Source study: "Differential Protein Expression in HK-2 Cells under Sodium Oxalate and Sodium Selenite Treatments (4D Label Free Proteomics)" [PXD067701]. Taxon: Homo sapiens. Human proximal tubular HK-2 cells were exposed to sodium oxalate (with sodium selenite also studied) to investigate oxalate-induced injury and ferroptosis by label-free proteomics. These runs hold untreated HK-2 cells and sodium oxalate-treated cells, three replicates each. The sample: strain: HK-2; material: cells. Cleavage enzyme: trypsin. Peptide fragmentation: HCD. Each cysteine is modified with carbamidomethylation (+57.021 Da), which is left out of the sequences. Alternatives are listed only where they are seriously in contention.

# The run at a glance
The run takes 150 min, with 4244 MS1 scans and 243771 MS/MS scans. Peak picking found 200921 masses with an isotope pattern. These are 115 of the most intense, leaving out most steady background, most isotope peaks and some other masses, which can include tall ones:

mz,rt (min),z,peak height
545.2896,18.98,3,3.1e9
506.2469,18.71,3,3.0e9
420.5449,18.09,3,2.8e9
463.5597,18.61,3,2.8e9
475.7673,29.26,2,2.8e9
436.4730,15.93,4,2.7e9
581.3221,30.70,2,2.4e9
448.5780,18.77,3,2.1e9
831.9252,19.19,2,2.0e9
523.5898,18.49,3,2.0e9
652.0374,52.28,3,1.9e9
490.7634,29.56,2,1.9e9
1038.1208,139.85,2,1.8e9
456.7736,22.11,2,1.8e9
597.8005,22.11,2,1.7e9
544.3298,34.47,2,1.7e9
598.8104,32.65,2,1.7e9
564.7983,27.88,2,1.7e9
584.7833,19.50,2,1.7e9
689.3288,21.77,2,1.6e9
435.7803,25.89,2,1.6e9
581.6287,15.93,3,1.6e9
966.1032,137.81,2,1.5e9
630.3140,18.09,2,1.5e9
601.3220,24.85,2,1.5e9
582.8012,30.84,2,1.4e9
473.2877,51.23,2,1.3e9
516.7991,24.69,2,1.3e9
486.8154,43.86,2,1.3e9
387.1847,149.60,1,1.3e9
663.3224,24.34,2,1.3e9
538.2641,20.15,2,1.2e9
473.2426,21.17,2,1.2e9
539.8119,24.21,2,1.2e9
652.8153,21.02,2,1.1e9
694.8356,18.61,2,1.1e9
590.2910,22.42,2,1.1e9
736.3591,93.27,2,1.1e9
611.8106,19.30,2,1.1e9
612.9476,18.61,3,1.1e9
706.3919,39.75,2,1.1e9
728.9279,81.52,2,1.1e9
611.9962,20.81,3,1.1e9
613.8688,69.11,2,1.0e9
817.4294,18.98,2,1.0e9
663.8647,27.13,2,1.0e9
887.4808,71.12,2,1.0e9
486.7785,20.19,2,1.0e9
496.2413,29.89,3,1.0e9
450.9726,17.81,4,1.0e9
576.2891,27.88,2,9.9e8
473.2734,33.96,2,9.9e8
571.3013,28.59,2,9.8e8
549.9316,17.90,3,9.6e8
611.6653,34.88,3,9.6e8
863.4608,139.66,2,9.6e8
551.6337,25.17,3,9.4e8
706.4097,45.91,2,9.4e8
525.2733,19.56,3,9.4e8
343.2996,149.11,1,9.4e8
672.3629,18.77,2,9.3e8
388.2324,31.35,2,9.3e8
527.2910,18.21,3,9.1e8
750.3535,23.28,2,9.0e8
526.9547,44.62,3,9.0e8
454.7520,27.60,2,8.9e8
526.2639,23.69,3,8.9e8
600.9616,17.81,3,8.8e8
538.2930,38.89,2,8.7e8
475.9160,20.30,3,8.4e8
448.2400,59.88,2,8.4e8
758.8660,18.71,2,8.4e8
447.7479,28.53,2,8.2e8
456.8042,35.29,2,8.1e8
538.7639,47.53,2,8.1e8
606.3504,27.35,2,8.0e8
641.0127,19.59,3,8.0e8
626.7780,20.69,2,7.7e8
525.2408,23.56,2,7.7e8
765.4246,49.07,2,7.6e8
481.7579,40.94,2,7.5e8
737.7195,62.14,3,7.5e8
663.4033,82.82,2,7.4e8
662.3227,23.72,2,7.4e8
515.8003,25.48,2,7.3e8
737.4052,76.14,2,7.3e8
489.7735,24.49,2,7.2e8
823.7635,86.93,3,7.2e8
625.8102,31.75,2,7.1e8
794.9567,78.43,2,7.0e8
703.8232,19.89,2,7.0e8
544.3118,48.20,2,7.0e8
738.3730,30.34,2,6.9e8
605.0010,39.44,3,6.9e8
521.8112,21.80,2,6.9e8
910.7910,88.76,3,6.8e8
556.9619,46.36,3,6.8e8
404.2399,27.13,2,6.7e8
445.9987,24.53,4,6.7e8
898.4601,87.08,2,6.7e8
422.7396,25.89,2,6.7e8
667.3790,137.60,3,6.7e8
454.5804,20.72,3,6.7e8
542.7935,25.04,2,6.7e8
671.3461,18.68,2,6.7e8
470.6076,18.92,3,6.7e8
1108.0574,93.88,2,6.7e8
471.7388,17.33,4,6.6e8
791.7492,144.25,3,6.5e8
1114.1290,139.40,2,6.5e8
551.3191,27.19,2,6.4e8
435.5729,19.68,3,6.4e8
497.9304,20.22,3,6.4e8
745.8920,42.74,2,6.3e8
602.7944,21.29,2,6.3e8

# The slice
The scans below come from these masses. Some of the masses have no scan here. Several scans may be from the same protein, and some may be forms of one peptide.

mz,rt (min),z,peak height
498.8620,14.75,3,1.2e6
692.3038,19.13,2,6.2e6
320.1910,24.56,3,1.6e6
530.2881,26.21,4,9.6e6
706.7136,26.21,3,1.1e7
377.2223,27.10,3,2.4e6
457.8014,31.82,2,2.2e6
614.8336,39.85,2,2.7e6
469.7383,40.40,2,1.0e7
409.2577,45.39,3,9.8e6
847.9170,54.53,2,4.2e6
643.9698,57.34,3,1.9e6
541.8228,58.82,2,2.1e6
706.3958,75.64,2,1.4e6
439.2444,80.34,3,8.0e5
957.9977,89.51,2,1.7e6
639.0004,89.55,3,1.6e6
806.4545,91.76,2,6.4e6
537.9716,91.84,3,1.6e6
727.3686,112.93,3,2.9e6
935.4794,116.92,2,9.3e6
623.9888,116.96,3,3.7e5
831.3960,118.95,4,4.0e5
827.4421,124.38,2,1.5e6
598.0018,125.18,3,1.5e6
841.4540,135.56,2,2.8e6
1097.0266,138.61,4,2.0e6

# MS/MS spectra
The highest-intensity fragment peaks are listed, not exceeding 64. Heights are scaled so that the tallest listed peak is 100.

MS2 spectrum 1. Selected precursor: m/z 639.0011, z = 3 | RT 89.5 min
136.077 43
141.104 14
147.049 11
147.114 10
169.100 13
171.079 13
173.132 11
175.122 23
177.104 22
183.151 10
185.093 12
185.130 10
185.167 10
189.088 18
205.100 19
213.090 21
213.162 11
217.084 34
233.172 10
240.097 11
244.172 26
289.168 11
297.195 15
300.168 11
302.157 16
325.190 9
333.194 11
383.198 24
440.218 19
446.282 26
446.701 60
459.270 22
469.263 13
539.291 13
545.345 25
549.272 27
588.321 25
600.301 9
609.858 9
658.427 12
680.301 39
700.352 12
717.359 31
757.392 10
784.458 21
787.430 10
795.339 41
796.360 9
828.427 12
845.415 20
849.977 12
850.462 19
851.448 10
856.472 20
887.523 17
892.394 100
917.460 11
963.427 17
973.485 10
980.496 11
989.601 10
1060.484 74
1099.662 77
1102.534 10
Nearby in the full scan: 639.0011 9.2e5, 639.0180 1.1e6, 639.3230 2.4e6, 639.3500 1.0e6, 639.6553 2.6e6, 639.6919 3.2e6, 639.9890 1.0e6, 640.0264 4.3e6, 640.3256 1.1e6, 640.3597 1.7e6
Labelled peaks:
175.122  y1 +R
289.168  y2 +N
459.270  y4 +GI
588.321  y5 +E
717.359  y6 +E
845.415  y7 +Q
973.485  y8 +Q
1102.534  y9 +E
302.157  b3 +MGI
Proposed sequence: MGIVLDALEQQEEGINR (prob. 90%)

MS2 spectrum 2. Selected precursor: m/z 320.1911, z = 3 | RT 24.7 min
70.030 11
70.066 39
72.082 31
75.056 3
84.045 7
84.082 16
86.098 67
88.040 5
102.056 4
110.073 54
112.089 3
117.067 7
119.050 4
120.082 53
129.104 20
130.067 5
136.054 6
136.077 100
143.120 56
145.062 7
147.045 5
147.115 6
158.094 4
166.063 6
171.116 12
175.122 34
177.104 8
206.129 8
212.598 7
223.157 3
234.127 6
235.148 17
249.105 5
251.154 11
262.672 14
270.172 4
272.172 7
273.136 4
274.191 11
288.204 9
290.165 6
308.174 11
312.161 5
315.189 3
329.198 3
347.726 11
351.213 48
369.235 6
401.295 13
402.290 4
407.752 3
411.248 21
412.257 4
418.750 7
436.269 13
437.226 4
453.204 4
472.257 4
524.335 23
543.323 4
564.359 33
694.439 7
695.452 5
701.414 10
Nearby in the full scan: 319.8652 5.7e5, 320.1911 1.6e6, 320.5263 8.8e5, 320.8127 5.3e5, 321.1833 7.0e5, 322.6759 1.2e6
Labelled peaks:
175.122  y1 +R
288.204  y2 +L
401.295  y3 +L
564.359  y4 +Y
701.414  y5 +H
351.213  y5++
407.752  y6++ +L
272.172  y6+++
436.269  y7++ +G
145.062  b2 +SG
158.094  y1-NH3
117.067  a2
143.120  GL-CO internal
171.116  GL internal
223.157  LH-CO internal
251.154  LH internal
308.174  GLH internal
86.098  imm(L/I)
110.073  imm(H)
112.089  imm(R-NH3)
136.077  imm(Y)
Proposed sequence: SGLHYLLR (prob. 99%)

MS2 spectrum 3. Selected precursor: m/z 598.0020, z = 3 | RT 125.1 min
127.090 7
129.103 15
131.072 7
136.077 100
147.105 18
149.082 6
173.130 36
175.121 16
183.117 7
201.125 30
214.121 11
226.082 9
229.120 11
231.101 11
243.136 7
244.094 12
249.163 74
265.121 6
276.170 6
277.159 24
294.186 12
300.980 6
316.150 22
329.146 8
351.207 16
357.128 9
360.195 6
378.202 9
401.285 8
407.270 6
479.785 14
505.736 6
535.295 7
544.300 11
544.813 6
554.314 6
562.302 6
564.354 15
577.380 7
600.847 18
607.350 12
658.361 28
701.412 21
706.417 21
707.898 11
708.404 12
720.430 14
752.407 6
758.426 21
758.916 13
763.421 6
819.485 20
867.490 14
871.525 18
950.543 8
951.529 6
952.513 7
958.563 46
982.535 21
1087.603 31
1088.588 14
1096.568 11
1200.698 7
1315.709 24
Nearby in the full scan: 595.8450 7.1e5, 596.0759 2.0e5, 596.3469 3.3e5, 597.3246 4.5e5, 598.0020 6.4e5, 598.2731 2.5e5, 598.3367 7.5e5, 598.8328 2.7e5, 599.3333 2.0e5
Compared with scan 2, this peptide measures about 833.43 Da heavier. The peaks in common include that scan's y1, y3, y4, y5 and y5++.
Labelled peaks:
175.121  y1 +R
401.285  y3 +LL
564.354  y4 +Y
701.412  y5 +H
351.207  y5++
871.525  y7 +GL
958.563  y8 +S
479.785  y8++
1087.603  y9 +E
544.300  y9++
1200.698  y10 +L
600.847  y10++
1315.709  y11 +D
658.361  y11++
707.898  y12++ +V
758.426  y13++ +T
277.159  b2 +LY
378.202  b3 +T
535.295  y9-H2O++
360.195  b3-H2O
249.163  a2
173.130  TV-CO internal
183.117  TV-H2O internal
201.125  TV internal
229.120  DL internal
243.136  LE internal
265.121  YT internal
136.077  imm(Y)
708.404  y12++ isotope
Proposed sequence: LYTVDLESGLHYLLR (prob. 99%)

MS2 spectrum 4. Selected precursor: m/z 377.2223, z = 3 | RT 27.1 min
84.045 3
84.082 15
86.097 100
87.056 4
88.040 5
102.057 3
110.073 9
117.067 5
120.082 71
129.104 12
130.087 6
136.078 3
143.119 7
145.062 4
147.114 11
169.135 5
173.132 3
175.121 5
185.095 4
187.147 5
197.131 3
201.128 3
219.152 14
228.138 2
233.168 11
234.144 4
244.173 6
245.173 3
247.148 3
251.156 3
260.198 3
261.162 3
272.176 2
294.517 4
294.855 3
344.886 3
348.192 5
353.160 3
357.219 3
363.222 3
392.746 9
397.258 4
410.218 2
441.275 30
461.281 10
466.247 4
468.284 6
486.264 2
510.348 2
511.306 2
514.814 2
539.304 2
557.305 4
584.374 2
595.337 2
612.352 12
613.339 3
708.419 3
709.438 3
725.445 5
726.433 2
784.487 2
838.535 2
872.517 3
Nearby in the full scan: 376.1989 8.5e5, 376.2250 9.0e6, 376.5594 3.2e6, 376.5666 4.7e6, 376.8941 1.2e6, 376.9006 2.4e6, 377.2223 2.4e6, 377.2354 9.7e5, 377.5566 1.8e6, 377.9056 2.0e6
Labelled peaks:
147.114  y1 +K
260.198  y2 +I
397.258  y3 +H
511.306  y4 +N
612.352  y5 +T
725.445  y6 +L
363.222  y6++
872.517  y7 +F
145.062  b2 +SG
129.104  y1-H2O
130.087  y1-NH3
595.337  y5-NH3
708.419  y6-NH3
117.067  a2
233.168  IF-CO internal
261.162  IF internal
353.160  TNH internal
466.247  LTNH internal
84.082  imm(K-NH3)
86.097  imm(L/I)
87.056  imm(N)
110.073  imm(H)
120.082  imm(F)
Proposed sequence: SGIFLTNHIK (prob. 98%)

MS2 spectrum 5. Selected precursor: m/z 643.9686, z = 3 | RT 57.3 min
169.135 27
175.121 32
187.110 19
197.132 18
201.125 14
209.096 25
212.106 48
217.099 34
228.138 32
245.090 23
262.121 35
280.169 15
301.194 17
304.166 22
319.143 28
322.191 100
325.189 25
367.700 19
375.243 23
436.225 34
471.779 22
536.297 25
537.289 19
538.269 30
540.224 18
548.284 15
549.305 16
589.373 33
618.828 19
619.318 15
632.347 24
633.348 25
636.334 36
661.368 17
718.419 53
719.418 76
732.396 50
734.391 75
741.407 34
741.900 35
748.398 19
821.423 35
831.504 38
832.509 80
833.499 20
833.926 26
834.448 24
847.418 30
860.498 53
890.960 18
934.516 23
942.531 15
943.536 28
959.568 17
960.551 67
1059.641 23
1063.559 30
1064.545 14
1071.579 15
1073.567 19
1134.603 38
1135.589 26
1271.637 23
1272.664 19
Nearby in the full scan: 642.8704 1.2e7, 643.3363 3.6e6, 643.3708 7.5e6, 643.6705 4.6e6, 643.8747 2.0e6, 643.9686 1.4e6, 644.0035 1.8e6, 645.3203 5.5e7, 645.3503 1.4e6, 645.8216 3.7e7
Labelled peaks:
175.121  y1 +R
304.166  y2 +E
1073.567  y9
537.289  y9++
Proposed sequence: DGFDCVYGLELNKDER (prob. 30%)

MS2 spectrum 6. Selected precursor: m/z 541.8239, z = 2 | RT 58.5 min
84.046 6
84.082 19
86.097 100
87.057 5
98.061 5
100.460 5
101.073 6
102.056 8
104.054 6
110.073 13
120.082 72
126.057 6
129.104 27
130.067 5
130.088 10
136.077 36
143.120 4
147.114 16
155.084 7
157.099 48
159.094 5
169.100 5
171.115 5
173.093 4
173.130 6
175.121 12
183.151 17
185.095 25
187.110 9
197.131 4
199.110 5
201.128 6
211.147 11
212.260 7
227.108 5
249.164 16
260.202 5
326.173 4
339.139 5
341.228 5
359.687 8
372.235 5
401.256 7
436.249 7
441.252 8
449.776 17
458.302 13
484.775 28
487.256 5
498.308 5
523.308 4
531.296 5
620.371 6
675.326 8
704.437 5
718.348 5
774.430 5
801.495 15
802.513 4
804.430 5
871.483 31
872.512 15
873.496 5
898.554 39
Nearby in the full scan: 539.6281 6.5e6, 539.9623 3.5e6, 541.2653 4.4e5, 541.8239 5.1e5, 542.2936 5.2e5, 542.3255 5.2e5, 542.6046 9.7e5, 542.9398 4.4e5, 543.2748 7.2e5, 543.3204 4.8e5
Labelled peaks:
147.114  y1 +K
260.202  y2 +L
458.302  y4 +PT
704.437  y6 +FV
801.495  y7 +P
401.256  y7++
898.554  y8 +P
449.776  y8++
498.308  y9++ +P
185.095  b2 +SP
129.104  y1-H2O
130.088  y1-NH3
157.099  a2
171.115  PT-CO internal
197.131  VP internal
199.110  PT internal
441.252  PPFV internal
84.082  imm(K-NH3)
86.097  imm(L/I)
120.082  imm(F)
Proposed sequence: SPPPFVPTLK (prob. 99%)

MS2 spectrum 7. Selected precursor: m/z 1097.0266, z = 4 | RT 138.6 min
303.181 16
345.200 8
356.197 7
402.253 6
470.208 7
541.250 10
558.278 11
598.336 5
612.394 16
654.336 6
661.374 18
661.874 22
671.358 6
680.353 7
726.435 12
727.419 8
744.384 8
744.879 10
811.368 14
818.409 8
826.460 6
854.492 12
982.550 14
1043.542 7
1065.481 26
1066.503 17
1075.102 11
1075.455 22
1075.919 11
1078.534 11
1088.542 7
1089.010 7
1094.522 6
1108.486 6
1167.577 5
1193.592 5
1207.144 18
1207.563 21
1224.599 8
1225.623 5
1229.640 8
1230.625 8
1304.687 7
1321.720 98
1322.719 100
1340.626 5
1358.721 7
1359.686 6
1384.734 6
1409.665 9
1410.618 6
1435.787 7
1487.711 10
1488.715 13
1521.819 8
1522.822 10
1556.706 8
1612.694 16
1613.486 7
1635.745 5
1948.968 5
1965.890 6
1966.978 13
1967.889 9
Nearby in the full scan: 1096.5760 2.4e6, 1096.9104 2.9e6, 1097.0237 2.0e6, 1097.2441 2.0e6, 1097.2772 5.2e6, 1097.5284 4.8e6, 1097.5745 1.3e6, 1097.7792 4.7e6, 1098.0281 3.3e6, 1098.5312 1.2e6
Labelled peaks:
598.336  y4
826.460  y6 +VE
1078.534  y8 +HD
1556.706  y12
1065.481  y17++
558.278  b6
671.358  b7 +I
1488.715  b25++
470.208  b5-NH3
541.250  b6-NH3
654.336  b7-NH3
Proposed sequence: MAGLNAIQTYVPWNFHEPWPGQYQFSEDHDVEYFLR (prob. 60%)
Likely also present: KLDLDNSGSLSVEEFMSLPELQQNPLVQR [z=3] - y2 303.181, y7 854.492, y8 982.550, b10 1043.542, b12 1229.640, y11 1321.720

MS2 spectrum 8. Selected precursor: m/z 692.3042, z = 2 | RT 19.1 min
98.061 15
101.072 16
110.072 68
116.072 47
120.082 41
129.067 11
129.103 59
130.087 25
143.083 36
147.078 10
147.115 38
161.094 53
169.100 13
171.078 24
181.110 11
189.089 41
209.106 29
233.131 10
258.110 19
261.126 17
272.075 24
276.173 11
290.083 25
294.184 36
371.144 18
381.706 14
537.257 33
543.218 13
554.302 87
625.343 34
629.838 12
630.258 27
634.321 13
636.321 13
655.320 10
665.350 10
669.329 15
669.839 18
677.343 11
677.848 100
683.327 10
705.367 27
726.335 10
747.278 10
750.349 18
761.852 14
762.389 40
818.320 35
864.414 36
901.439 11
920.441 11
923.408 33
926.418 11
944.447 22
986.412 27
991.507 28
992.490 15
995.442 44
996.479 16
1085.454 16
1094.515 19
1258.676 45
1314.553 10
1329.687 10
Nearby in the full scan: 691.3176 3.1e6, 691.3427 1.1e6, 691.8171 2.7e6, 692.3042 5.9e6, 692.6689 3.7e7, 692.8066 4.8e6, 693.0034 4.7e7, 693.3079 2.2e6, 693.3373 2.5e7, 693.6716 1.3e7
Labelled peaks:
276.173  y2 +TR
537.257  y4 +TC
636.321  y5 +V
750.349  y6 +N
864.414  y7 +N
995.442  y8 +M
1094.515  y9 +V
290.083  b2 +EC
272.075  b2-H2O
371.144  b3-H2O
Proposed sequence: ECVMNNVTCTR (prob. 90%)

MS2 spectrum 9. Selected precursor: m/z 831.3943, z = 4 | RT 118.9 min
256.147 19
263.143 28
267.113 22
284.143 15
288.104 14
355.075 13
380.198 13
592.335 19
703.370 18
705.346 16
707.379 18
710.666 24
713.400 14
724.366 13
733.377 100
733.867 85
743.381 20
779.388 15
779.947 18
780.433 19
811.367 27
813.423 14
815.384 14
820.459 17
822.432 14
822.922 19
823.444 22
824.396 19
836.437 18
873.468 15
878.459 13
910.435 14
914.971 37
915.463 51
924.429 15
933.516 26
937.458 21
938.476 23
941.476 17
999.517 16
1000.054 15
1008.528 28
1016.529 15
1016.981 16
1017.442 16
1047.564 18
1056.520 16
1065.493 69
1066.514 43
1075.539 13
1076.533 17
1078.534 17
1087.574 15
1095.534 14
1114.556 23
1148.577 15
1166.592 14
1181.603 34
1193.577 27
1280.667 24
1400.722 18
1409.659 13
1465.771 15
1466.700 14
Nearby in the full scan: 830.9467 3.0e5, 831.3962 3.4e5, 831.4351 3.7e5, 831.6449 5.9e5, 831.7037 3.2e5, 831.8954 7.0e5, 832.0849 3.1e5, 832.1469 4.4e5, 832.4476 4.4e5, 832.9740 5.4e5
Labelled peaks:
941.476  y7
1078.534  y8 +H
1409.659  y11 +SED
924.429  y14++ +YQF
1016.981  y16++ +GQ
710.666  y17+++ +P
910.435  b7
1193.577  b9 +PW
1065.493  b17++
811.367  b13-NH3++
Proposed sequence: VPWNFHEPWPGQYQFSEDHDVEYFLR (prob. 90%)

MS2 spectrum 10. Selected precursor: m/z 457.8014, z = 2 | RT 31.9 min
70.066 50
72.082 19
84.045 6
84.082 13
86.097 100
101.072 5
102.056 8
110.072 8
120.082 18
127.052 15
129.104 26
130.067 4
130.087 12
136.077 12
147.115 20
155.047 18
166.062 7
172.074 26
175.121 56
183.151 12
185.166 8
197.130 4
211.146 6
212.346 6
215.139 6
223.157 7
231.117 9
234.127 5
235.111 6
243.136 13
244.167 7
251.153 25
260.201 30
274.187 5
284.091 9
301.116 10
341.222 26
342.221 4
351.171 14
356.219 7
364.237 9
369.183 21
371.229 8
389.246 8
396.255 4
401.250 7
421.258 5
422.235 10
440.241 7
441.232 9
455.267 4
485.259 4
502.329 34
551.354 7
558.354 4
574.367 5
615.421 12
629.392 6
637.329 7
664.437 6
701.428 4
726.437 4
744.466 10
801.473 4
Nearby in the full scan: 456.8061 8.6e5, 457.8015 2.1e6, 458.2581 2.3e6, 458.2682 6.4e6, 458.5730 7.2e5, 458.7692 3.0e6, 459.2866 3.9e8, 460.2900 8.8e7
Labelled peaks:
147.115  y1 +K
244.167  y2 +P
341.222  y3 +P
551.354  y5 +PL
664.437  y6 +I
401.250  y7++ +H
251.153  b2 +IH
364.237  b3 +I
574.367  b5 +PL
129.104  y1-H2O
130.087  y1-NH3
223.157  a2
70.066  imm(P)
84.082  imm(K-NH3)
86.097  imm(L/I)
110.072  imm(H)
Proposed sequence: IHIPLPPK (prob. 98%)

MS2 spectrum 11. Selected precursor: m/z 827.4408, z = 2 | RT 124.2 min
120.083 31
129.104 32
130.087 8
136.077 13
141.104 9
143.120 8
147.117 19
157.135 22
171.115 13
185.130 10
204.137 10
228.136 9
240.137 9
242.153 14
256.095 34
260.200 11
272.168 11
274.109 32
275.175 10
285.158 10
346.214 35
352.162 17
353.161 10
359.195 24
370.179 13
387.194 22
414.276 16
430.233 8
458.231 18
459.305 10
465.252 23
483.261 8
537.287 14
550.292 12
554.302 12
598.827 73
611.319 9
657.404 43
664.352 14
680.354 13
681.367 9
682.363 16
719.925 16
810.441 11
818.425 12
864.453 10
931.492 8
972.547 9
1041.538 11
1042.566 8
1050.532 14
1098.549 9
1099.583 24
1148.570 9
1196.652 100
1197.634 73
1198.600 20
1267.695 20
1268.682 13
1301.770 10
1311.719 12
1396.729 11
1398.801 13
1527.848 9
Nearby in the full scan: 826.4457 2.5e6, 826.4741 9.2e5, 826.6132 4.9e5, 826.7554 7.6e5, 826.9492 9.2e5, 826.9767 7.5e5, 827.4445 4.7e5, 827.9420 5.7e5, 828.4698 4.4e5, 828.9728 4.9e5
Labelled peaks:
147.117  y1 +K
931.492  y8
1099.583  y10 +PA
550.292  y10++
1196.652  y11 +P
598.827  y11++
1267.695  y12 +A
274.109  b3 +DTG
387.194  b4 +L
458.231  b5 +A
129.104  y1-H2O
130.087  y1-NH3
682.363  y13-NH3++
256.095  b3-H2O
359.195  a4
430.233  a5
818.425  precursor-H2O++
242.153  GLA internal
680.354  PPALWD internal
Proposed sequence: DTGLAPPALWDLAADK (prob. 90%)

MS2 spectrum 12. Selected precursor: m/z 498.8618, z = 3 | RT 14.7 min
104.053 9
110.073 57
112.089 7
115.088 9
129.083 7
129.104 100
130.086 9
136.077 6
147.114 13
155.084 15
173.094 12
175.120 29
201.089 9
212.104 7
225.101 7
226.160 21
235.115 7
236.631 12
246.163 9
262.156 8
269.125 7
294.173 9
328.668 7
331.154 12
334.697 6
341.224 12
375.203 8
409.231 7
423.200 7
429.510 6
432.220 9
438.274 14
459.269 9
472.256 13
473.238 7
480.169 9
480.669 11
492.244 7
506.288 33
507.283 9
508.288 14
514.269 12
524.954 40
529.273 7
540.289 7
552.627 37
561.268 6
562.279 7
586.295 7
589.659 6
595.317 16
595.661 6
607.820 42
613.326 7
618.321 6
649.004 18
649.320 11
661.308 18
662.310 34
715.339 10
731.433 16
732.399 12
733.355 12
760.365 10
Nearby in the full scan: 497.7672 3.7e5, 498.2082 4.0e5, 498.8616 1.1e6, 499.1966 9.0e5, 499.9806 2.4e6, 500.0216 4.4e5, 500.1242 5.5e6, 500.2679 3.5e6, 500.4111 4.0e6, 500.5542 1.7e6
Labelled peaks: -
Proposed sequence: no confident match

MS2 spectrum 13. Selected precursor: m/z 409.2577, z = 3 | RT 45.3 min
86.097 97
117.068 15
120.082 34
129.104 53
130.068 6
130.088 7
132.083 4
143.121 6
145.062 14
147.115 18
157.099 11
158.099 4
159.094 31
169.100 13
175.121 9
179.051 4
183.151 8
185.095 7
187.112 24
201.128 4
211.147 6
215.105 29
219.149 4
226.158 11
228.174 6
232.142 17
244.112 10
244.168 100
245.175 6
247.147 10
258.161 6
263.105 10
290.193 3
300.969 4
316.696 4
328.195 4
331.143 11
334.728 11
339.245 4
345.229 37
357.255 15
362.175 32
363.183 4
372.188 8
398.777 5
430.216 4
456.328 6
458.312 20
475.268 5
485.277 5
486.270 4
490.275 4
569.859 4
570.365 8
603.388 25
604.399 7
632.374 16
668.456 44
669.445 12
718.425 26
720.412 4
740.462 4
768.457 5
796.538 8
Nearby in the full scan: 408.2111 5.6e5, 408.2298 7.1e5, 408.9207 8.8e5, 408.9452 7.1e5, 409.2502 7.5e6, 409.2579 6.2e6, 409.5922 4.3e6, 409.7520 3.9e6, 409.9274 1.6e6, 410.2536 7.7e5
Labelled peaks:
175.121  y1 +R
232.142  y2 +G
345.229  y3 +I
458.312  y4 +I
668.456  y6 +PI
334.728  y6++
796.538  y7 +K
398.777  y7++
569.859  y10++ +GWV
145.062  b2 +SG
331.143  b3 +W
430.216  b4 +V
768.457  b7 +KPI
328.195  y3-NH3
117.068  a2
339.245  KPI internal
86.097  imm(L/I)
159.094  imm(W)
Proposed sequence: SGWVKPIIIGR (prob. 99%)

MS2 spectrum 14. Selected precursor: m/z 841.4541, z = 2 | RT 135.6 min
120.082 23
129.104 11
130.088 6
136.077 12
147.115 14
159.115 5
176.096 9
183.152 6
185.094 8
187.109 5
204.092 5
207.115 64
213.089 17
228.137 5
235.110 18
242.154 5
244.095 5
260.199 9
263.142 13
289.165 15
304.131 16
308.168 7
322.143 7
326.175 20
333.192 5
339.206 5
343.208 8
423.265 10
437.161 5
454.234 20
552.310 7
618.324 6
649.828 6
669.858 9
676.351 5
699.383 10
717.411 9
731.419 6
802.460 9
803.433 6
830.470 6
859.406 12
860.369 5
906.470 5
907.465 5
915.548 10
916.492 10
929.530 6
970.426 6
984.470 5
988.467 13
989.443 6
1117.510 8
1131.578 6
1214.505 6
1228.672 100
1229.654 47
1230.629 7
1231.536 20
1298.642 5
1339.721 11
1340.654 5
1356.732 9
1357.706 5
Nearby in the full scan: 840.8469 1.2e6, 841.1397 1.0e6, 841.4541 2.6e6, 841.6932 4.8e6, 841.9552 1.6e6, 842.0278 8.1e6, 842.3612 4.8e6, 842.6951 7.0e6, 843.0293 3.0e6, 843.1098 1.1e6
Labelled peaks:
289.165  y2 +NR
830.470  y7
929.530  y8 +V
1131.578  y10 +SD
1228.672  y11 +P
1356.732  y12 +Q
213.089  b2 +DP
326.175  b3 +I
454.234  b4 +Q
699.383  y6-H2O
1339.721  y12-NH3
669.858  y12-H2O++
308.168  b3-H2O
185.094  a2
339.206  PIQ internal
Proposed sequence: DPIQPSDVLSLLDNR (prob. 99%)

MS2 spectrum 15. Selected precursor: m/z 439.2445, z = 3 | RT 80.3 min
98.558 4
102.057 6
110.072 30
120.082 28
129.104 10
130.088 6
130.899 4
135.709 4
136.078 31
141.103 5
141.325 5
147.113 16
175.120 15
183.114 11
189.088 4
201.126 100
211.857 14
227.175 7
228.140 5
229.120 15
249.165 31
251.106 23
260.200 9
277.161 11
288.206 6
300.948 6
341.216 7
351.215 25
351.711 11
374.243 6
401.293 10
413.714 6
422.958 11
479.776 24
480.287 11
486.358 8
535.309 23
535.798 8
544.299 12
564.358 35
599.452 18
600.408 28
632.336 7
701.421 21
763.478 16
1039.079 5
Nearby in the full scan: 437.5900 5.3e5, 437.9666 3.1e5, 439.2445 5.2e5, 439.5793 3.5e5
Against scan 2, the neutral mass is about 357.16 Da heavier. Shared peaks include scan 2's y1, y2, y3, y4, y5 and y5++.
Labelled peaks:
175.120  y1 +R
288.206  y2 +L
401.293  y3 +L
564.358  y4 +Y
701.421  y5 +H
351.215  y5++
479.776  y8++ +SGL
544.299  y9++ +E
229.120  b2 +DL
535.798  y9-NH3++
201.126  a2
227.175  LL internal
102.057  imm(E)
110.072  imm(H)
136.078  imm(Y)
Proposed sequence: DLESGLHYLLR (prob. 99%)

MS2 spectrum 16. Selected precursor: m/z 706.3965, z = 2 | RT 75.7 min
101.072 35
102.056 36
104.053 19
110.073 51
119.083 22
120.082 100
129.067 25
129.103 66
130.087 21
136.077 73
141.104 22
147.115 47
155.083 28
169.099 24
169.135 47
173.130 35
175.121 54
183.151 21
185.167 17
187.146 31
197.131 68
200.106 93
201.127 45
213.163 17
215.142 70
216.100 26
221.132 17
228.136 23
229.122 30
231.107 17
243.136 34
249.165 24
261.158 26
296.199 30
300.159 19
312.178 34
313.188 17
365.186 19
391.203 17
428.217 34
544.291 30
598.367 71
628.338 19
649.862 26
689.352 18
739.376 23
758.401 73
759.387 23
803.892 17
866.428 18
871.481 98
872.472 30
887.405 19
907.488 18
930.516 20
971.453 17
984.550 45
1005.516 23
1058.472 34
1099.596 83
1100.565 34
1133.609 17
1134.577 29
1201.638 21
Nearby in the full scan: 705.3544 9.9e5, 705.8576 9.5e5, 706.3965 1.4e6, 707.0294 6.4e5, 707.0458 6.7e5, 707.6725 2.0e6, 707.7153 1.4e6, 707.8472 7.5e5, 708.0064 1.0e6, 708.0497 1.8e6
Labelled peaks:
147.115  y1 +K
598.367  y6
758.401  y7 +C
871.481  y8 +L
984.550  y9 +I
1099.596  y10 +D
129.067  b2 +GA
200.106  b3 +A
313.188  b4 +L
428.217  b5 +D
129.103  y1-H2O
130.087  y1-NH3
1134.577  b12-H2O
101.072  a2
300.159  ALD internal
Proposed sequence: GAALDILCPSGPIK (prob. 99%)

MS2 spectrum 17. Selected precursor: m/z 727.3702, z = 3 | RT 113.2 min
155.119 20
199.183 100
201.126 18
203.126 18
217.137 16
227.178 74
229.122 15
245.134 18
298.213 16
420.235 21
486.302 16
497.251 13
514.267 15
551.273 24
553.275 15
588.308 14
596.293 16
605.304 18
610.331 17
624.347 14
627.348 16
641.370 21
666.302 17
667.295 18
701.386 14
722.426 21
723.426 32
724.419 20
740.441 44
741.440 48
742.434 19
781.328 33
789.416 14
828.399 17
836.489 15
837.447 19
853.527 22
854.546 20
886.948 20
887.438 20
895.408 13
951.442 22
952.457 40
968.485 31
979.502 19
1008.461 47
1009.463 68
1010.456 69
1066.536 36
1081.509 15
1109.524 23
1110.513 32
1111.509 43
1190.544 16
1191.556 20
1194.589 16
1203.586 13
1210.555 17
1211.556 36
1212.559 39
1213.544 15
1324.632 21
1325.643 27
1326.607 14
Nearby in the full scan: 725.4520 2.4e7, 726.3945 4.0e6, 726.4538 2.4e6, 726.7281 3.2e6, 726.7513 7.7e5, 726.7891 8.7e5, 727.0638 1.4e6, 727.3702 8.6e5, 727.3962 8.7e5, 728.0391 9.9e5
Labelled peaks:
588.308  y5
701.386  y6 +L
979.502  y8 +YD
1066.536  y9 +S
1203.586  y10 +H
886.948  y15++
968.485  y16++ +Y
245.134  b2 +FP
514.267  y4-NH3
828.399  y14-H2O++
217.137  a2
Proposed sequence: FPYVELDLHSYDLGIENR (prob. 80%)

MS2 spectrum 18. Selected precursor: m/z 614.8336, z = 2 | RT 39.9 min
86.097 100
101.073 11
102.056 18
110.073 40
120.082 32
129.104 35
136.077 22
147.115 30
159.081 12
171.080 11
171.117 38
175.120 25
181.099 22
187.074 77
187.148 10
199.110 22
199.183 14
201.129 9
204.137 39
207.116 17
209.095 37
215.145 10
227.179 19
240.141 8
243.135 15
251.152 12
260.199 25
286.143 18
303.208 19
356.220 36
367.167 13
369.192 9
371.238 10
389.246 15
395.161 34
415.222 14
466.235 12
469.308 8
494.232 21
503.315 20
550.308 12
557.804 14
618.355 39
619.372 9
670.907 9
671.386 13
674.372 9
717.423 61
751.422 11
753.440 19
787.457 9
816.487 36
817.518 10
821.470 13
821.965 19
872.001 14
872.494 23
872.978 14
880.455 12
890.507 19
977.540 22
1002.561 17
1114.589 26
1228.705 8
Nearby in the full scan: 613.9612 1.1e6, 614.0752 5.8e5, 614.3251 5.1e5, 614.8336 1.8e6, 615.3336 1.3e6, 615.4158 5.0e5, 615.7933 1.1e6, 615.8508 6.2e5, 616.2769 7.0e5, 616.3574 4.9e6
Labelled peaks:
147.115  y1 +K
204.137  y2 +G
303.208  y3 +V
618.355  y6 +DSL
717.423  y7 +V
816.487  y8 +V
1002.561  y10 +GE
550.308  y11++ +P
129.104  y1-H2O
209.095  b2-H2O
395.161  b4-H2O
494.232  b5-H2O
102.056  a1
199.110  a2
286.143  GEV internal
415.222  VDSL internal
86.097  imm(L/I)
Proposed sequence: EPGEVVDSLVGK (prob. 99%)

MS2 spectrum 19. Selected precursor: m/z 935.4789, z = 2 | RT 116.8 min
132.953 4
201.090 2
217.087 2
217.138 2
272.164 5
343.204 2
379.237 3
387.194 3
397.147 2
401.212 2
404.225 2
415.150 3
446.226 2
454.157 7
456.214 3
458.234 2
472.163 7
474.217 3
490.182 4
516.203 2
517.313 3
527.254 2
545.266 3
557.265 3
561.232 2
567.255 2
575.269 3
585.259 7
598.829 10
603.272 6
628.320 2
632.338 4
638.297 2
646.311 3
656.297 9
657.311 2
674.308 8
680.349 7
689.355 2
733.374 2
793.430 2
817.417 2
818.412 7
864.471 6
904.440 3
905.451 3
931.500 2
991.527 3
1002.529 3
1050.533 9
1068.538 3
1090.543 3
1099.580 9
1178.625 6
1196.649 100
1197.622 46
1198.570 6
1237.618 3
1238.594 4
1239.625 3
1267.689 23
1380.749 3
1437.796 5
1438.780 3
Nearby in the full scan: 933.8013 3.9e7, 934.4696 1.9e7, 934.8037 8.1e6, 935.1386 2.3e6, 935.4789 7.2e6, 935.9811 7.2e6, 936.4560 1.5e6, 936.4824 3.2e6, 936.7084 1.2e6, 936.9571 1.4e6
Compared with scan 11, this peptide measures about 216.08 Da heavier. The peaks in common include that scan's y8, y10, y11, y11++ and y12. Moved by the same mass: that scan's b3 to 490.182 (b5 here), b4 to 603.272 (b6 here), b5 to 674.308 (b7 here).
Labelled peaks:
404.225  y4
517.313  y5 +L
632.338  y6 +D
818.412  y7 +W
931.500  y8 +L
1002.529  y9 +A
1099.580  y10 +P
1196.649  y11 +P
598.829  y11++
1267.689  y12 +A
1380.749  y13 +L
1437.796  y14 +G
217.087  b2 +ES
490.182  b5 +DTG
603.272  b6 +L
674.308  b7 +A
1238.594  b12
387.194  y4-NH3
1178.625  y11-H2O
415.150  b4-H2O
472.163  b5-H2O
585.259  b6-H2O
656.297  b7-H2O
646.311  a7
272.164  TGL internal
343.204  TGLA internal
379.237  LAPP internal
680.349  PPALWD internal
Proposed sequence: ESDTGLAPPALWDLAADK (prob. 99%)

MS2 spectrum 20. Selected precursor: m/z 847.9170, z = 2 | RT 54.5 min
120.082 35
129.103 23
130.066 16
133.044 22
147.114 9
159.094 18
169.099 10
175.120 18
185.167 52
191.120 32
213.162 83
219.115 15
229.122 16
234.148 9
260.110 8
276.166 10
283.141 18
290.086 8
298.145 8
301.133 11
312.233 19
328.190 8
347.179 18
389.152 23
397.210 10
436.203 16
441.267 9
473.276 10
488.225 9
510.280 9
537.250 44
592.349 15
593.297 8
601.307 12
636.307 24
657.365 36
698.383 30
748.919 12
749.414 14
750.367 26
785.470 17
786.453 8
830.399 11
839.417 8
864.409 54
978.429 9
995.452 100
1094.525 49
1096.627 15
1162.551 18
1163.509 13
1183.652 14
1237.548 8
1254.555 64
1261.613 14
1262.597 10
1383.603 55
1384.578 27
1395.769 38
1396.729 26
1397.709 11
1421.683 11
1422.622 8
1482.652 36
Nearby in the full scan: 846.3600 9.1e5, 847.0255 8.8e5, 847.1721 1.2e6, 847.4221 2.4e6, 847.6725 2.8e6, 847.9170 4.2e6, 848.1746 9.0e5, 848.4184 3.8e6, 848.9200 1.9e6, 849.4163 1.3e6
Compared with scan 8, this peptide measures about 311.23 Da heavier. Recurring here: that scan's y2, y4, y6, y7, y8 and y9. Moved by the same mass: scan 8's b2 to 601.307 (b5 here).
Labelled peaks:
175.120  y1 +R
276.166  y2 +T
436.203  y3 +C
537.250  y4 +T
750.367  y6 +NV
864.409  y7 +N
995.452  y8 +M
1094.525  y9 +V
1254.555  y10 +C
1383.603  y11 +E
1482.652  y12 +V
213.162  b2 +LV
312.233  b3 +V
441.267  b4 +E
601.307  b5 +C
978.429  y8-NH3
1237.548  y10-NH3
185.167  a2
229.122  VE internal
260.110  CV internal
328.190  VVE internal
389.152  VEC internal
488.225  VVEC internal
133.044  imm(C(cam))
Proposed sequence: LVVECVMNNVTCTR (prob. 99%)

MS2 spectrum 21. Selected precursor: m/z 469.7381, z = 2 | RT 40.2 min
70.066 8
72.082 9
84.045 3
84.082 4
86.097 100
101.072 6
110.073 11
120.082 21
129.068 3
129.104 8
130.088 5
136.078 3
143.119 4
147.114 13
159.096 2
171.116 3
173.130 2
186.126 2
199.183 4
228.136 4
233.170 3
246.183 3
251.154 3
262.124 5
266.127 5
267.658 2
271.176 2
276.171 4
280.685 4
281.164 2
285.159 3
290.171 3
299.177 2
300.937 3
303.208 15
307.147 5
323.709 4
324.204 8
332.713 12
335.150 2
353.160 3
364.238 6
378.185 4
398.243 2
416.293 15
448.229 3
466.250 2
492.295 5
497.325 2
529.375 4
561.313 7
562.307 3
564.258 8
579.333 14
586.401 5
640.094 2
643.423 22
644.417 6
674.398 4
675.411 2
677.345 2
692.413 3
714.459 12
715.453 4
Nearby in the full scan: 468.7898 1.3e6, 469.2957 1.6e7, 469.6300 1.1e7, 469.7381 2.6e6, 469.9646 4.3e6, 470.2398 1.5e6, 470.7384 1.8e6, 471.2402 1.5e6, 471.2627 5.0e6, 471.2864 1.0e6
Labelled peaks:
147.114  y1 +K
307.147  y2 +C
378.185  y3 +A
564.258  y4 +W
677.345  y5 +I
262.124  b3 +GGF
129.104  y1-H2O
130.088  y1-NH3
84.082  imm(K-NH3)
86.097  imm(L/I)
120.082  imm(F)
159.096  imm(W)
Proposed sequence: GGFIWACK (prob. 75%)

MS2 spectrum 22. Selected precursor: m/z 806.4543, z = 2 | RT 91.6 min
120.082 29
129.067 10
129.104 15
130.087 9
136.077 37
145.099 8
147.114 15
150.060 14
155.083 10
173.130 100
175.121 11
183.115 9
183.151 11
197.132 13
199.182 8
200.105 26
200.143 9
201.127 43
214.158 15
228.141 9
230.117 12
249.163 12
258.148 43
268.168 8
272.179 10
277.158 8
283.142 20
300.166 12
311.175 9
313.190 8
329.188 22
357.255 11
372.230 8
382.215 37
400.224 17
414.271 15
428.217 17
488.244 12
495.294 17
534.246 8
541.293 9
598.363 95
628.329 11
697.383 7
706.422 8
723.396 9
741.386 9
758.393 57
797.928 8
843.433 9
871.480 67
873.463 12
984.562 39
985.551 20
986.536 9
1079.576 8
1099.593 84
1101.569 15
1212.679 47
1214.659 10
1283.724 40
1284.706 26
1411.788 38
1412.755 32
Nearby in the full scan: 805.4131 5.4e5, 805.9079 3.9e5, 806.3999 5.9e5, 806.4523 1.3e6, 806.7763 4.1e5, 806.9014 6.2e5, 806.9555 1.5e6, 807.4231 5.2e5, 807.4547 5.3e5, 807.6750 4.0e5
Against scan 16, this peptide measures about 200.12 Da heavier. Recurring here: that scan's y1, y6, y7, y8, y9 and y10. Shifted by that mass: scan 16's b2 to 329.188 (b4 here), b3 to 400.224 (b5 here), b5 to 628.329 (b7 here).
Labelled peaks:
147.114  y1 +K
357.255  y3 +PI
414.271  y4 +G
598.363  y6 +PS
758.393  y7 +C
871.480  y8 +L
984.562  y9 +I
1099.593  y10 +D
1212.679  y11 +L
1283.724  y12 +A
1411.788  y14 +GA
201.127  b2 +TV
258.148  b3 +G
329.188  b4 +A
400.224  b5 +A
628.329  b7 +LD
129.104  y1-H2O
130.087  y1-NH3
541.293  y10-H2O++
697.383  y14-H2O++
183.115  b2-H2O
311.175  b4-H2O
382.215  b5-H2O
495.294  b6-H2O
173.130  a2
372.230  a5
797.928  precursor-NH3++
129.067  GA internal
155.083  GP internal
200.105  GAA internal
268.168  GPI internal
313.190  GAAL internal
Proposed sequence: TVGAALDILCPSGPIK (prob. 99%)

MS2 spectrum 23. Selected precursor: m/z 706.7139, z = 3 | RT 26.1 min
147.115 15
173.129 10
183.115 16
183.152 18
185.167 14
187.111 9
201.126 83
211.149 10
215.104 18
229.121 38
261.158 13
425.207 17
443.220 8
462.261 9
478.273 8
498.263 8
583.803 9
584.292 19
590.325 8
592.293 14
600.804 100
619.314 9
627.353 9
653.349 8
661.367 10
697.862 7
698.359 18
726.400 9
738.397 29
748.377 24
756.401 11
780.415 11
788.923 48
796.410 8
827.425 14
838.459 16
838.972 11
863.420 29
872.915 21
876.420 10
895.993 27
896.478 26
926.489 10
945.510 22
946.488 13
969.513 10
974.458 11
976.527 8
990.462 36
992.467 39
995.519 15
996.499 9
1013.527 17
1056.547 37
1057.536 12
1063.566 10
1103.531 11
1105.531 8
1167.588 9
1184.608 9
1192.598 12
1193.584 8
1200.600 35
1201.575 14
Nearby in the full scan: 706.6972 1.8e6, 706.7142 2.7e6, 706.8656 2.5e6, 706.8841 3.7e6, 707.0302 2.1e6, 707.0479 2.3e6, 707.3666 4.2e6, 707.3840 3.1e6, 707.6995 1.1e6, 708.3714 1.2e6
Labelled peaks:
147.115  y1 +K
261.158  y2 +N
726.400  y6
1063.566  y9 +SHL
653.349  y11++ +NQ
738.397  y13++ +GL
788.923  y14++ +T
838.459  y15++ +V
945.510  y17++ +VD
229.121  b2 +EV
443.220  b4 +VD
780.415  y14-NH3++
425.207  b4-H2O
201.126  a2
Proposed sequence: EVVDVTGLNQSHLSQHLNK (prob. 99%)
Likely also present: LKTEPEEVSIEDSAQSDLK [z=3] - y4 462.261, y5 590.325, b7 827.425, y8 863.420, b8 926.489, y9 992.467, b9 1013.527

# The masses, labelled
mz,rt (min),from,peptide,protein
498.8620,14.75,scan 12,unknown,-
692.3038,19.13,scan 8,ECVMNNVTCTR,FABP5
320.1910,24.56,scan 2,SGLHYLLR,QSOX2
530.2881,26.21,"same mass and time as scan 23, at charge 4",EVVDVTGLNQSHLSQHLNK,HNF1B
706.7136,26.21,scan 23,EVVDVTGLNQSHLSQHLNK,HNF1B
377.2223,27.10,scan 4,SGIFLTNHIK,QSOX2
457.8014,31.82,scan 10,IHIPLPPK,PSMC2
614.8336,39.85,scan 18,EPGEVVDSLVGK,SPIN1 (or a close relative)
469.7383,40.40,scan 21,GGFIWACK (uncertain),"IDH1, if the peptide is right"
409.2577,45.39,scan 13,SGWVKPIIIGR,IDH1
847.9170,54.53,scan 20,LVVECVMNNVTCTR,FABP5
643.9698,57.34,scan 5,DGFDCVYGLELNKDER (only a guess),"SPIN1, if the peptide is right"
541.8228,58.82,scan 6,SPPPFVPTLK,CIT
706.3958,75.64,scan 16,GAALDILCPSGPIK,GLB1
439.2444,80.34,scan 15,DLESGLHYLLR,QSOX2
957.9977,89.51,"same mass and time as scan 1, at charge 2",MGIVLDALEQQEEGINR,ARL6IP5
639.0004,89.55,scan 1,MGIVLDALEQQEEGINR,ARL6IP5
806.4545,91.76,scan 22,TVGAALDILCPSGPIK,GLB1
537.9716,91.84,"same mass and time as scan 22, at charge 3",TVGAALDILCPSGPIK,GLB1
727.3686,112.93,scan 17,FPYVELDLHSYDLGIENR (uncertain),"IDH1, if the peptide is right"
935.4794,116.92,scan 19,ESDTGLAPPALWDLAADK,PSMC2
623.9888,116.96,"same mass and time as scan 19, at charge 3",ESDTGLAPPALWDLAADK,PSMC2
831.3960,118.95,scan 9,VPWNFHEPWPGQYQFSEDHDVEYFLR,GLB1
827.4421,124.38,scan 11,DTGLAPPALWDLAADK,PSMC2
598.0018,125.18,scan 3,LYTVDLESGLHYLLR,QSOX2
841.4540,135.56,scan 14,DPIQPSDVLSLLDNR,QSOX2
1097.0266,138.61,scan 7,MAGLNAIQTYVPWNFHEPWPGQYQFSEDHDVEYFLR (uncertain),"GLB1, if the peptide is right"

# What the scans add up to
- Scans 2, 3, 4, 14 and 15: 5 peptides of Sulfhydryl oxidase 2 (QSOX2, Q6ZRP7). These scans cover residues 192-206, 322-336 and 405-414 of its 698 residues.
- Scans 8 and 20: 2 peptides of Fatty acid-binding protein 5 (FABP5, Q01469). These scans cover residues 116-129 of its 135 residues.
- Scans 9, 16 and 22: 3 peptides of Beta-galactosidase (GLB1, P16278). These scans cover residues 84-109 and 384-399 of its 677 residues. Scan 7 may belong here too.
- Scans 10, 11 and 19: 3 peptides of 26S proteasome regulatory subunit 7 (PSMC2, P35998). These scans cover residues 67-84 and 149-156 of its 433 residues.